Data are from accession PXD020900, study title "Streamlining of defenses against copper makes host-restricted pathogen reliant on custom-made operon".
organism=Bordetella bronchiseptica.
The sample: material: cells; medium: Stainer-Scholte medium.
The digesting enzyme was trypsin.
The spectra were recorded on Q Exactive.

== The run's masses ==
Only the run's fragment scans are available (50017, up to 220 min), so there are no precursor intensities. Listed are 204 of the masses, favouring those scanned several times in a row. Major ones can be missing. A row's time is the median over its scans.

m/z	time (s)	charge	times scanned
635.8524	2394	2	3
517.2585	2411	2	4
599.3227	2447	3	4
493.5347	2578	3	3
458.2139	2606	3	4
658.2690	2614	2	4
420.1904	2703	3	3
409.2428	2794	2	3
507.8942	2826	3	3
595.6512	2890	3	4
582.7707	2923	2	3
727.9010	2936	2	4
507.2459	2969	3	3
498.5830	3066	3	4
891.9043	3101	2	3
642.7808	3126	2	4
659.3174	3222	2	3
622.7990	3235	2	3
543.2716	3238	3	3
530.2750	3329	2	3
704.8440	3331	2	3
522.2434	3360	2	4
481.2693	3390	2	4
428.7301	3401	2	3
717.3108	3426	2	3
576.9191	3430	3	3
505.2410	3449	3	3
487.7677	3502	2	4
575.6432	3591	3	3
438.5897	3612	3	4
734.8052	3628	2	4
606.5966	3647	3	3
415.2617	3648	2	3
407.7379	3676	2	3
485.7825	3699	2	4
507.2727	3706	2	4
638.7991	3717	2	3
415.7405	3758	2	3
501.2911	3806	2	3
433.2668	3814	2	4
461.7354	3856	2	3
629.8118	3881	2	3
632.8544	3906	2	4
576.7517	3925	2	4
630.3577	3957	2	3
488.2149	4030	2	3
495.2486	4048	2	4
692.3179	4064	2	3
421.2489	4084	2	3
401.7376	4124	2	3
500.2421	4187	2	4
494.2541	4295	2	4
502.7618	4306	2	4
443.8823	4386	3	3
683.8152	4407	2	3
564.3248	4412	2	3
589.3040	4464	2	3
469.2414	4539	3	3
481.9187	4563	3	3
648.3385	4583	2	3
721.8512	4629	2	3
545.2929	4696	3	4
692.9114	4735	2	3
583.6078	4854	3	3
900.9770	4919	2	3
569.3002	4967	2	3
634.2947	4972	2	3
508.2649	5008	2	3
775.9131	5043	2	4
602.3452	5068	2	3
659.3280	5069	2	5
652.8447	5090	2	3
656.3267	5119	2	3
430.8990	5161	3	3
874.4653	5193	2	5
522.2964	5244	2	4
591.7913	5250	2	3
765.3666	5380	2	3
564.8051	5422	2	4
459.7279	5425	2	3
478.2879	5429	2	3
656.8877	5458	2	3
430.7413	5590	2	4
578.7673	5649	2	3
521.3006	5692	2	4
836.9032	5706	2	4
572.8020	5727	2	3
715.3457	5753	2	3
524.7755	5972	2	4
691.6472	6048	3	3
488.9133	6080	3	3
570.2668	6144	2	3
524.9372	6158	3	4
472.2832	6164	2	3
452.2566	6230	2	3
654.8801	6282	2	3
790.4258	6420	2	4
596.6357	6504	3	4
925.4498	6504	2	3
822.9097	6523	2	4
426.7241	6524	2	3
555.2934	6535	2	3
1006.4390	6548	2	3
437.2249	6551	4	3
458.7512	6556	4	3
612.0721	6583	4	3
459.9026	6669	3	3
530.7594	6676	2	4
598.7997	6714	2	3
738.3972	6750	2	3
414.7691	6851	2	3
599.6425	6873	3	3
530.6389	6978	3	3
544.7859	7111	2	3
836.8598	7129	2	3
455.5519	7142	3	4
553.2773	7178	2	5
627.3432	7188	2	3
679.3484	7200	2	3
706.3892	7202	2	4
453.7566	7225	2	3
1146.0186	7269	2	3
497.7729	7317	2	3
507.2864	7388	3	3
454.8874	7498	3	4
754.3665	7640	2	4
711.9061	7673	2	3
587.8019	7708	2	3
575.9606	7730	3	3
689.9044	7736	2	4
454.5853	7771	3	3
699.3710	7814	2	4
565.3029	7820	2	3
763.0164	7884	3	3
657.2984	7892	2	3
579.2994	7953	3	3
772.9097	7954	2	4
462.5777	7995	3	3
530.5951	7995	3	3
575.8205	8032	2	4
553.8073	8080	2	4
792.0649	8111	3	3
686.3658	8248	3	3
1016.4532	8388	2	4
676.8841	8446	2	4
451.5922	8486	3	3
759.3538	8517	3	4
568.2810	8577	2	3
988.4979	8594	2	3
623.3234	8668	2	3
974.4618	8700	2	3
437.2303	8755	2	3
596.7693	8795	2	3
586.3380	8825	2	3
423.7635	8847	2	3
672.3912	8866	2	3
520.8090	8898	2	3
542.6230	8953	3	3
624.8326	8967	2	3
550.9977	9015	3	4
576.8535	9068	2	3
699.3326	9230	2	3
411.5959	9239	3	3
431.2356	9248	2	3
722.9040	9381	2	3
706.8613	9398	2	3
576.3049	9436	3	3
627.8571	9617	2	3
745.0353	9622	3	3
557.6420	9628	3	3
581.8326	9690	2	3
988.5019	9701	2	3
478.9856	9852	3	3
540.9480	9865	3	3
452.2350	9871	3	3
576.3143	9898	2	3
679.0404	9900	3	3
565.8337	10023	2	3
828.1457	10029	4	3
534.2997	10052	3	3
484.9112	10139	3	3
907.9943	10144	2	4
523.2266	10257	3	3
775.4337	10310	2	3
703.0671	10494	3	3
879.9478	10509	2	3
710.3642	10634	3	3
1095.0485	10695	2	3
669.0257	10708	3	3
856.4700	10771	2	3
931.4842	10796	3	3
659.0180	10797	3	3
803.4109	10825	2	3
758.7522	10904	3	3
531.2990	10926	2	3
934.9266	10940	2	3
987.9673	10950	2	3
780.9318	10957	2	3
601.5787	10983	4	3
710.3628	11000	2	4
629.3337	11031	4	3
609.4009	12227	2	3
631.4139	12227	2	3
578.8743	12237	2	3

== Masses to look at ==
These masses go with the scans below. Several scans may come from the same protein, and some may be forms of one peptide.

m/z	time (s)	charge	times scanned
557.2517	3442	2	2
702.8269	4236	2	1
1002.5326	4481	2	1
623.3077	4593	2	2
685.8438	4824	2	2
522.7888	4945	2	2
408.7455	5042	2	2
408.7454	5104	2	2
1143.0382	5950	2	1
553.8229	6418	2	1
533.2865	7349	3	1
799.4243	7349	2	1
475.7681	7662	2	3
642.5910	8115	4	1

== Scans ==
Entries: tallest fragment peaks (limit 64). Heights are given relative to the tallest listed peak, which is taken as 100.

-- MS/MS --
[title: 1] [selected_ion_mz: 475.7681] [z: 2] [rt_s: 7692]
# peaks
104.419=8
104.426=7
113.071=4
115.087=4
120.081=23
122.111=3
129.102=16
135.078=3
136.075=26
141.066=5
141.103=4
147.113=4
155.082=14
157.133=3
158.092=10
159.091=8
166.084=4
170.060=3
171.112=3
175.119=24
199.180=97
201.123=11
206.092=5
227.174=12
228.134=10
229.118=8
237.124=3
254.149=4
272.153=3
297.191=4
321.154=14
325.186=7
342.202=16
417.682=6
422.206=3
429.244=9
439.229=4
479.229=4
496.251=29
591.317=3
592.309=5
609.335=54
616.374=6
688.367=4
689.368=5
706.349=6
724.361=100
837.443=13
Best hit: LIDLGTYR, 99%
From: Small ribosomal subunit protein uS13 (rpsM, Q7WRA0)
Assigned peaks: 136.075 [Y immonium], 158.092 [y1-NH3], 171.112 [internal-LG], 175.119 [y1], 199.180 [a2], 201.123 [internal-ID-CO], 227.174 [b2], 229.118 [internal-ID], 321.154 [y2-NH3], 342.202 [b3], 422.206 [y3-NH3], 439.229 [y3], 479.229 [y4-NH3], 496.251 [y4], 592.309 [y5-NH3], 609.335 [y5], 706.349 [y6-H2O], 724.361 [y6], 837.443 [y7]

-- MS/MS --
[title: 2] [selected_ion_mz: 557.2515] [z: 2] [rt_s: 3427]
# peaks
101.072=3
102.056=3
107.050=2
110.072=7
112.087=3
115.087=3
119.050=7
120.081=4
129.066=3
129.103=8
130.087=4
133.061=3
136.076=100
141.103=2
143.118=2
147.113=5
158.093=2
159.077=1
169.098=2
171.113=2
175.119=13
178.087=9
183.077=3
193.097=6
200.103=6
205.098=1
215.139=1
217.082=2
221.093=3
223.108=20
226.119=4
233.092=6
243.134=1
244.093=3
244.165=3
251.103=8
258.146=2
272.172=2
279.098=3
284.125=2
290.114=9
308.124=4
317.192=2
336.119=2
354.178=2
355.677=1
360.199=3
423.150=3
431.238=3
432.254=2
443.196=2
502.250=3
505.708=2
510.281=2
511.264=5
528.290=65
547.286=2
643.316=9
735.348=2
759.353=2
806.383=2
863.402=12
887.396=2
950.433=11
Best hit: YSGYDPAGQR, 99%
From: Peptide deformylase 2 (def2, Q7WG25)
Assigned peaks: 101.072 [Q immonium], 112.087 [R-NH3 immonium], 129.066 [internal-AG], 136.076 [Y immonium], 141.103 [internal-PA-CO], 158.093 [y1-NH3], 169.098 [internal-PA], 175.119 [y1], 193.097 [internal-GY-CO], 221.093 [internal-GY], 223.108 [a2], 226.119 [internal-PAG], 233.092 [b2-H2O], 251.103 [b2], 279.098 [internal-YD], 284.125 [internal-DPA], 290.114 [b3-H2O], 308.124 [b3], 336.119 [internal-GYD], 354.178 [internal-PAGQ], 360.199 [y3], 423.150 [internal-SGYD], 431.238 [y4], 511.264 [y5-NH3], 528.290 [y5], 643.316 [y6], 806.383 [y7], 863.402 [y8], 950.433 [y9]

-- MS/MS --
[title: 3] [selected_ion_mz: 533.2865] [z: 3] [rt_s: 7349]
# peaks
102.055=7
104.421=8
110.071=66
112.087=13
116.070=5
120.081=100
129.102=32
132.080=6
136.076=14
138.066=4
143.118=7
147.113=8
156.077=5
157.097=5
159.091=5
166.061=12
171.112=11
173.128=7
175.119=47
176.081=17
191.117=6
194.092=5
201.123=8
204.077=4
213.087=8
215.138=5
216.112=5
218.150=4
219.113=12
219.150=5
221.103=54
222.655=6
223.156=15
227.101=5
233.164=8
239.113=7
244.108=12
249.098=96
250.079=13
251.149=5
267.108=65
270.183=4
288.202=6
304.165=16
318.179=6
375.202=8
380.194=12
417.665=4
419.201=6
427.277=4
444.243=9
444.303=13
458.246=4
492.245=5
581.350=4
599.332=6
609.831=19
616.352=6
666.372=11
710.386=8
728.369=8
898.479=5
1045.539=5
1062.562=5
Best hit: EHIGVFAVEGDLRR, 99%
From: Small ribosomal subunit protein uS13 (rpsM, Q7WRA0)
Assigned peaks: 102.055 [a1], 110.071 [H immonium], 112.087 [R-NH3 immonium], 120.081 [F immonium], 129.102 [internal-GV-CO], 143.118 [internal-IG-CO], 157.097 [internal-GV], 171.112 [internal-IG], 175.119 [y1], 219.113 [b4++], 222.655 [y3++], 223.156 [internal-HI-CO], 239.113 [a2], 249.098 [b2-H2O], 251.149 [internal-HI], 267.108 [b2], 270.183 [internal-IGV], 304.165 [internal-GVF], 318.179 [internal-VFA], 375.202 [internal-GVFA], 380.194 [b3], 419.201 [b4-H2O], 427.277 [y3-NH3], 444.303 [y3], 458.246 [y8++], 599.332 [y5-NH3], 609.831 [y11++], 616.352 [y5], 666.372 [y12++], 728.369 [y6-NH3], 898.479 [y8-NH3], 1045.539 [y9-NH3], 1062.562 [y9]

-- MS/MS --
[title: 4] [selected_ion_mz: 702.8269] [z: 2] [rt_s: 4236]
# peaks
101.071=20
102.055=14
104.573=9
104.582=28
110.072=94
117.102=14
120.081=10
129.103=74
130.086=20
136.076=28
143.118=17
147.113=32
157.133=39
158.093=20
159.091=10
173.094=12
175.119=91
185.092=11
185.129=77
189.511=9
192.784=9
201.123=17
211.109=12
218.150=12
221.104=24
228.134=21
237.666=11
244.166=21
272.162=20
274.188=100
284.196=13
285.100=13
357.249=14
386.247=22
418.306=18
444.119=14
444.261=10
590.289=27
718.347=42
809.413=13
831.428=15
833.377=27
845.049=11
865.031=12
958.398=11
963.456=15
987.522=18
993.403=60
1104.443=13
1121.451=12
Best hit: LAVQC(cam)DGAGGSDVR, 99%
From: Ubiquinone biosynthesis hydroxylase, UbiH/UbiF/VisC/COQ6 family (L490_3816, A0ABR4RBW7)
Assigned peaks: 101.071 [Q immonium], 157.133 [a2], 158.093 [y1-NH3], 175.119 [y1], 185.129 [b2], 228.134 [internal-VQ], 274.188 [y2], 284.196 [b3], 590.289 [y6], 718.347 [y8], 833.377 [y9], 993.403 [y10], 1104.443 [y11-NH3], 1121.451 [y11]

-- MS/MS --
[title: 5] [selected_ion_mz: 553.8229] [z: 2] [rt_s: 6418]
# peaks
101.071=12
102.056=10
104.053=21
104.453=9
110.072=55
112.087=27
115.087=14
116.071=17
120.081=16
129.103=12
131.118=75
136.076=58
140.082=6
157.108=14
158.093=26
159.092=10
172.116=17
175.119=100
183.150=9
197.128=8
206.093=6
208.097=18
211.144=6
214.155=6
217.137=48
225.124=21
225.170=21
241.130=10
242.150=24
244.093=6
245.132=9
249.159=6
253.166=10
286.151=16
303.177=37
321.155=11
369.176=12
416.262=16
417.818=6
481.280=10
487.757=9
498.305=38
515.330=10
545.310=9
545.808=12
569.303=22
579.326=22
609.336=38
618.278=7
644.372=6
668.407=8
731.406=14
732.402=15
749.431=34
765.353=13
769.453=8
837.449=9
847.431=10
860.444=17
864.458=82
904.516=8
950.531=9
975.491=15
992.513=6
Relative to scan 1, this peptide measures about 156.11 Da heavier. Shared peaks include scan 1's y1, y5 and y7. Moved by the same mass: that scan's b3 to 498.305 (b4 here).
Best hit: RLIDLGTYR, 90%
From: Small ribosomal subunit protein uS13 (rpsM, Q7WRA0)
Assigned peaks: 112.087 [R-NH3 immonium], 136.076 [Y immonium], 157.108 [y1-H2O], 158.093 [y1-NH3], 175.119 [y1], 253.166 [b2-NH3], 321.155 [y2-NH3], 481.280 [b4-NH3], 498.305 [b4], 545.310 [precursor-NH3++], 545.808 [precursor-NH3++ 13C], 609.336 [y5], 668.407 [b6], 769.453 [b7], 837.449 [y7], 950.531 [y8]

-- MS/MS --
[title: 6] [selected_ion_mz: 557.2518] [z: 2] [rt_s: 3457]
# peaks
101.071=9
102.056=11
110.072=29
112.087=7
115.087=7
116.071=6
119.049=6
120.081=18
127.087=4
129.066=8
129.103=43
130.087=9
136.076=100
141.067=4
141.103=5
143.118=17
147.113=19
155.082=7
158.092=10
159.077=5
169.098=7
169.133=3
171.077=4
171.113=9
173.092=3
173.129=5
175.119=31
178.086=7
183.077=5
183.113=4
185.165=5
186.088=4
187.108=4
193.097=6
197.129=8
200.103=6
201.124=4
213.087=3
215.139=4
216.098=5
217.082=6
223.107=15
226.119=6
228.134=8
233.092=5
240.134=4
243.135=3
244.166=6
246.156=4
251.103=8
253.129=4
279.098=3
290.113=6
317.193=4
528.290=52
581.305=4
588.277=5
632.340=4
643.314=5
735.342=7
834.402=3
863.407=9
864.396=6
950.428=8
Same precursor as scan 2. The peaks in common include scan 2's b2, y1, y5, y6, y8 and y9.
Best hit: YSGYDPAGQR, 99%
From: Peptide deformylase 2 (def2, Q7WG25)
Assigned peaks: 101.071 [Q immonium], 112.087 [R-NH3 immonium], 136.076 [Y immonium], 158.092 [y1-NH3], 175.119 [y1], 223.107 [a2], 226.119 [internal-PAG], 233.092 [b2-H2O], 251.103 [b2], 290.113 [b3-H2O], 528.290 [y5], 643.314 [y6], 863.407 [y8], 950.428 [y9]

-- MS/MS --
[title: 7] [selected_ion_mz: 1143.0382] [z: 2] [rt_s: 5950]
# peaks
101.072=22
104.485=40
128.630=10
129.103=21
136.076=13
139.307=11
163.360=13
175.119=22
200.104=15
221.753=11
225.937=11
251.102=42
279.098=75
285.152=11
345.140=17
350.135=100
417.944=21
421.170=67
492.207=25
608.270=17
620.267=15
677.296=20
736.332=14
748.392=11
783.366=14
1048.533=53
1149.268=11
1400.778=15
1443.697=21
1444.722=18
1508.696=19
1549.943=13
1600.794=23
Best hit: not identified

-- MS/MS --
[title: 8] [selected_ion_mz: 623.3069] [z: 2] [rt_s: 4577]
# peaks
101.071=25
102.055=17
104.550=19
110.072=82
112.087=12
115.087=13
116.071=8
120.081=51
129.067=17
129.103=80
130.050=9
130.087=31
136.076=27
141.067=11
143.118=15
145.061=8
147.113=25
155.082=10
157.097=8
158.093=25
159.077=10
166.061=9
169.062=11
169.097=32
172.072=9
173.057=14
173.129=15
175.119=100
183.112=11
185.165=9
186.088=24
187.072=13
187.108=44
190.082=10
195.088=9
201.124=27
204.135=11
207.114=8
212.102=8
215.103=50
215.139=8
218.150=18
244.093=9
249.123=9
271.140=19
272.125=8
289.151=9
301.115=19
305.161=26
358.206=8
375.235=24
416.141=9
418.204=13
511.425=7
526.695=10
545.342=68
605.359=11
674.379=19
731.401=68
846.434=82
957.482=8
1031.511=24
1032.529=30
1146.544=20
Best hit: VDGQDGEGLTVR, 99%
From: Ubiquinone biosynthesis hydroxylase, UbiH/UbiF/VisC/COQ6 family (L490_3816, A0ABR4RBW7)
Assigned peaks: 101.071 [Q immonium], 102.055 [E immonium], 112.087 [R-NH3 immonium], 158.093 [y1-NH3], 175.119 [y1], 187.108 [a2], 215.103 [b2], 244.093 [internal-GEG], 272.125 [b3], 301.115 [internal-DGQ], 358.206 [y3-NH3], 375.235 [y3], 416.141 [internal-DGQD], 545.342 [y5], 674.379 [y6], 731.401 [y7], 846.434 [y8], 1031.511 [y10], 1146.544 [y11]

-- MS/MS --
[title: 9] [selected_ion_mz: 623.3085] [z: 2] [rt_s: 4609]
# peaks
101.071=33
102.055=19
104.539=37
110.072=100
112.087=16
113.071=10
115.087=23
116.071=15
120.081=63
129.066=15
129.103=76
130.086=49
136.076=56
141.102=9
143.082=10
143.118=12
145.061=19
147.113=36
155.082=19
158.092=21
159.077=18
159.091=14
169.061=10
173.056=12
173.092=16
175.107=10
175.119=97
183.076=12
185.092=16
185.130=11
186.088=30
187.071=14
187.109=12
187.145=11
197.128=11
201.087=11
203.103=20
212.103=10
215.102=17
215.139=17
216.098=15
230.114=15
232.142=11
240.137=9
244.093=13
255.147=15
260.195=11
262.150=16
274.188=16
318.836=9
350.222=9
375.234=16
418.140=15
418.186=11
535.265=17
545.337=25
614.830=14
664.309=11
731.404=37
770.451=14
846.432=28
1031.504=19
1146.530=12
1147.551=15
The same precursor as scan 8. Recurring here: that scan's b2, y1, y3, y5, y7, y8, y10 and y11.
Best hit: VDGQDGEGLTVR, 99%
From: Ubiquinone biosynthesis hydroxylase, UbiH/UbiF/VisC/COQ6 family (L490_3816, A0ABR4RBW7)
Assigned peaks: 101.071 [Q immonium], 102.055 [E immonium], 112.087 [R-NH3 immonium], 158.092 [y1-NH3], 175.119 [y1], 187.109 [a2], 215.102 [b2], 244.093 [internal-GEG], 274.188 [y2], 375.234 [y3], 545.337 [y5], 731.404 [y7], 846.432 [y8], 1031.504 [y10], 1146.530 [y11]

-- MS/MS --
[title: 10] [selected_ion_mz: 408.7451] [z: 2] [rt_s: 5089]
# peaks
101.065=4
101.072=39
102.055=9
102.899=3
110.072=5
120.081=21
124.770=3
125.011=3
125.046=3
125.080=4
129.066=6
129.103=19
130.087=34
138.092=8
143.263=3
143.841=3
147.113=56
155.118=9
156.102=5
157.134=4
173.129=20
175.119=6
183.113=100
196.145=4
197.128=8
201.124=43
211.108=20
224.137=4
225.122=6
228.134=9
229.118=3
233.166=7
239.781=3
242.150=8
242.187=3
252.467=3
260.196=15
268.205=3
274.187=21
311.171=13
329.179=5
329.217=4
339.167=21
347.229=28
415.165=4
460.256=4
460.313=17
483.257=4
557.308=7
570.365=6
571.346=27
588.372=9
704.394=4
Best hit: EVQLSIK, 99%
From: Small ribosomal subunit protein uS13 (rpsM, Q7WRA0)
Assigned peaks: 101.072 [Q immonium], 102.055 [a1], 129.103 [y1-H2O], 130.087 [y1-NH3], 147.113 [y1], 201.124 [a2], 211.108 [b2-H2O], 228.134 [internal-VQ], 229.118 [b2], 242.150 [internal-QL], 242.187 [y2-H2O], 260.196 [y2], 329.179 [a3], 329.217 [y3-H2O], 339.167 [b3-H2O], 347.229 [y3], 460.313 [y4], 570.365 [y5-H2O], 571.346 [y5-NH3], 588.372 [y5]

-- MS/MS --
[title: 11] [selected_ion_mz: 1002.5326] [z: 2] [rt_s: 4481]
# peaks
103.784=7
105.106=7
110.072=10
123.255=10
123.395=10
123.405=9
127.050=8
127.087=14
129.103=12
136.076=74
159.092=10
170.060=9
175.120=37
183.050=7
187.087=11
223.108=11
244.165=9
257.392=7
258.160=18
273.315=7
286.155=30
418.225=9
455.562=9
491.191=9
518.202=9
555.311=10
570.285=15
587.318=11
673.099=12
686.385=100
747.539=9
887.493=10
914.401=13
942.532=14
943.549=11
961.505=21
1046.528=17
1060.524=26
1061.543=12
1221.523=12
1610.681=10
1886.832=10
Best hit: no reliable match

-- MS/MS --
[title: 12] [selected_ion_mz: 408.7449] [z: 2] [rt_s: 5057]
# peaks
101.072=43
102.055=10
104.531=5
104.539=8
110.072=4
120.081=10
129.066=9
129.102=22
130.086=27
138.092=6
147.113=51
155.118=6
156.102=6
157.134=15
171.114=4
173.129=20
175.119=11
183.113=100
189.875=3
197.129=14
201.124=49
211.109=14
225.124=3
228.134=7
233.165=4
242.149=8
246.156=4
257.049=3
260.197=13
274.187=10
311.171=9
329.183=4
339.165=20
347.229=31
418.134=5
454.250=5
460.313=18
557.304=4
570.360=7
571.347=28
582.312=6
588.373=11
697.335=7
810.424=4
The same precursor as scan 10. Shared peaks include scan 10's y1, y2, y3, y4 and y5.
Best hit: EVQLSIK, 99%
From: Small ribosomal subunit protein uS13 (rpsM, Q7WRA0)
Assigned peaks: 101.072 [Q immonium], 102.055 [a1], 129.102 [y1-H2O], 130.086 [y1-NH3], 147.113 [y1], 201.124 [a2], 211.109 [b2-H2O], 228.134 [internal-VQ], 242.149 [internal-QL], 260.197 [y2], 329.183 [a3], 339.165 [b3-H2O], 347.229 [y3], 460.313 [y4], 570.360 [y5-H2O], 571.347 [y5-NH3], 588.373 [y5]

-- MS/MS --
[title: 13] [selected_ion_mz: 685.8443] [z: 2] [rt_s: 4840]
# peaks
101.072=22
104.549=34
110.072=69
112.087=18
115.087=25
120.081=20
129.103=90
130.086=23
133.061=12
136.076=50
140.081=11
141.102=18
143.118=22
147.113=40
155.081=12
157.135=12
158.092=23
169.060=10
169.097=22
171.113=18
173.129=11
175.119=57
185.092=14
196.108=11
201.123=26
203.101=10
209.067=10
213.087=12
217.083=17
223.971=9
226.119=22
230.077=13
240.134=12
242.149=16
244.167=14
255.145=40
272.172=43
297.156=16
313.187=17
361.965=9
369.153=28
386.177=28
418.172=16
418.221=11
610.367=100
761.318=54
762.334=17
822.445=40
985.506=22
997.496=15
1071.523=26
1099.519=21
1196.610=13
Best hit: NDRYPDAPAVPR, 99%
From: Peptide deformylase 2 (def2, Q7WG25)
Assigned peaks: 112.087 [R-NH3 immonium], 136.076 [Y immonium], 158.092 [y1-NH3], 175.119 [y1], 230.077 [b2], 240.134 [internal-APA], 255.145 [y2-NH3], 272.172 [y2], 369.153 [b3-NH3], 386.177 [b3], 610.367 [y6], 761.318 [b6], 822.445 [y8], 985.506 [y9], 1071.523 [a10], 1099.519 [b10]

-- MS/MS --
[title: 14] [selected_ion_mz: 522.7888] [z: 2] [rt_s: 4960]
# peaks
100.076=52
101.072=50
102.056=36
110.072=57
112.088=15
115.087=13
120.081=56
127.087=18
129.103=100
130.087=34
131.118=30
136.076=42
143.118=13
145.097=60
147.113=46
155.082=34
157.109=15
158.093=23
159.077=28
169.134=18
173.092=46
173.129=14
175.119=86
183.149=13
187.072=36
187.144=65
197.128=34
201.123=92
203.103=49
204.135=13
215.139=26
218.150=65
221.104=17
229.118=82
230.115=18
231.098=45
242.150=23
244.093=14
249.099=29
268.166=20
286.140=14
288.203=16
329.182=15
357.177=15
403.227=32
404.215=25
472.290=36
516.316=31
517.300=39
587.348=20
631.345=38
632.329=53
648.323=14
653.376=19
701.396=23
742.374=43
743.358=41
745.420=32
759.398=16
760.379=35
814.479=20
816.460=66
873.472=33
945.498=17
Best hit: VEASAALVER, 98%
From: Cytochrome c4 family protein (L490_4334, A0ABR4RLF5)
Assigned peaks: 102.056 [E immonium], 112.088 [R-NH3 immonium], 157.109 [y1-H2O], 158.093 [y1-NH3], 175.119 [y1], 201.123 [a2], 229.118 [b2], 230.115 [internal-ASA], 403.227 [y3], 516.316 [y4], 587.348 [y5], 745.420 [y7], 816.460 [y8], 945.498 [y9]

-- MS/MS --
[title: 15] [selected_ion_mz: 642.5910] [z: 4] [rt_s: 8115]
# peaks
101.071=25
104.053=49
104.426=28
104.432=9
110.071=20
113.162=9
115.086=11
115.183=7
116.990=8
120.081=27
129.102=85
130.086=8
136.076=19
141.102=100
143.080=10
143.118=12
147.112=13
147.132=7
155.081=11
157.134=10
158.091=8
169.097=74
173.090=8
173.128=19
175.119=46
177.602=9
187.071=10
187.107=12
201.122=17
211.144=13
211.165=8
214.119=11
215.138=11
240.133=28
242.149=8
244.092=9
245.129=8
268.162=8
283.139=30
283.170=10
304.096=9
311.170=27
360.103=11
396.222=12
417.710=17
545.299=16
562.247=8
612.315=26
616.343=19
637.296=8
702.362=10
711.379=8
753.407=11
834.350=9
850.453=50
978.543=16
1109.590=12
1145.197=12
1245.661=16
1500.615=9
Best hit: not identified

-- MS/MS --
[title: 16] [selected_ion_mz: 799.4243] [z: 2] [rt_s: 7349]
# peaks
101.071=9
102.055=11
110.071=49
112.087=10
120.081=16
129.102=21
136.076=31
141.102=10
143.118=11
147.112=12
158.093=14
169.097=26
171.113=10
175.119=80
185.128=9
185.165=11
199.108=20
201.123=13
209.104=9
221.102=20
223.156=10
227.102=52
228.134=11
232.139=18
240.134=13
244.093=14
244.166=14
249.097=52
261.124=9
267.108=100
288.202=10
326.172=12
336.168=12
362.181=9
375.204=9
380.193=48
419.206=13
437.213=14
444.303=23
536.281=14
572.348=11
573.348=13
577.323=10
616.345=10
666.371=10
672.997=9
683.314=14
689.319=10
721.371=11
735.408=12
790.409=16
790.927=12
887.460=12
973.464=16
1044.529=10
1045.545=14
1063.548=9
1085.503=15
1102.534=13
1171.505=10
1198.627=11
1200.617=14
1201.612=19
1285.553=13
The same neutral mass as scan 3, in a different charge state and at about the same time. The peaks in common include scan 3's b2, b3, y1, y3, y5 and y12++.
Best hit: EHIGVFAVEGDLRR, 98%
From: Small ribosomal subunit protein uS13 (rpsM, Q7WRA0)
Assigned peaks: 102.055 [a1], 110.071 [H immonium], 112.087 [R-NH3 immonium], 120.081 [F immonium], 143.118 [internal-IG-CO], 158.093 [y1-NH3], 171.113 [internal-IG], 175.119 [y1], 249.097 [b2-H2O], 267.108 [b2], 362.181 [b3-H2O], 375.204 [internal-GVFA], 380.193 [b3], 419.206 [b4-H2O], 437.213 [b4], 444.303 [y3], 536.281 [b5], 616.345 [y5], 666.371 [y12++], 1045.545 [y9-NH3]

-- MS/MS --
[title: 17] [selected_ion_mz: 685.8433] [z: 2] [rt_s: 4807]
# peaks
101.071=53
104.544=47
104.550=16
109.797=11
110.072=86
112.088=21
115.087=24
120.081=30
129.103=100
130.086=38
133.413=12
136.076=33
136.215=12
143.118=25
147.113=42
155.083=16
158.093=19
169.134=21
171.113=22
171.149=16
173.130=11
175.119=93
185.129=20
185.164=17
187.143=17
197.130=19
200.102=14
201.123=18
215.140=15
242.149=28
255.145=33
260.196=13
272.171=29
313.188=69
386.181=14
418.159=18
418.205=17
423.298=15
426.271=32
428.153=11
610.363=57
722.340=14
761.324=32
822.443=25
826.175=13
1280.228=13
Same precursor as scan 13. Shared peaks include scan 13's b3, b6, y1, y2, y6 and y8.
Best hit: NDRYPDAPAVPR, 90%
From: Peptide deformylase 2 (def2, Q7WG25)
Assigned peaks: 112.088 [R-NH3 immonium], 136.076 [Y immonium], 158.093 [y1-NH3], 175.119 [y1], 255.145 [y2-NH3], 272.171 [y2], 386.181 [b3], 610.363 [y6], 761.324 [b6], 822.443 [y8]

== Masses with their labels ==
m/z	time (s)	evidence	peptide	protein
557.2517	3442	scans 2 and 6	YSGYDPAGQR	def2
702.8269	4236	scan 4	LAVQC(cam)DGAGGSDVR	Ubiquinone biosynthesis hydroxylase, UbiH/UbiF/VisC/COQ6 family (A0ABR4RBW7)
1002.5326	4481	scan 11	unknown	-
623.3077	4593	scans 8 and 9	VDGQDGEGLTVR	Ubiquinone biosynthesis hydroxylase, UbiH/UbiF/VisC/COQ6 family (A0ABR4RBW7)
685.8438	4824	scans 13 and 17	NDRYPDAPAVPR	def2
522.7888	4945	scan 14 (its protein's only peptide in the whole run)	VEASAALVER	Cytochrome c4 family protein (A0ABR4RLF5) (rests on one peptide)
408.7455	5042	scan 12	EVQLSIK	rpsM
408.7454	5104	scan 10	EVQLSIK	rpsM
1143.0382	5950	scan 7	unknown	-
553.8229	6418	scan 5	RLIDLGTYR	rpsM
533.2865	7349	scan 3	EHIGVFAVEGDLRR	rpsM
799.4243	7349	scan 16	EHIGVFAVEGDLRR	rpsM
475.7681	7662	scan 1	LIDLGTYR	rpsM
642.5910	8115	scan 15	unknown	-

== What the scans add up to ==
- Scans 1, 3, 5, 10, 12 and 16: 4 peptides of Small ribosomal subunit protein uS13 (rpsM, Q7WRA0). These scans cover residues 58-87 of its 121 residues.
- Scans 2, 6, 13 and 17: 2 peptides of Peptide deformylase 2 (def2, Q7WG25). These scans cover residues 66-77 and 117-126 of its 176 residues.
- Scans 4, 8 and 9: 2 peptides of Ubiquinone biosynthesis hydroxylase, UbiH/UbiF/VisC/COQ6 family (L490_3816, A0ABR4RBW7). These scans cover residues 144-155 and 165-178 of its 393 residues.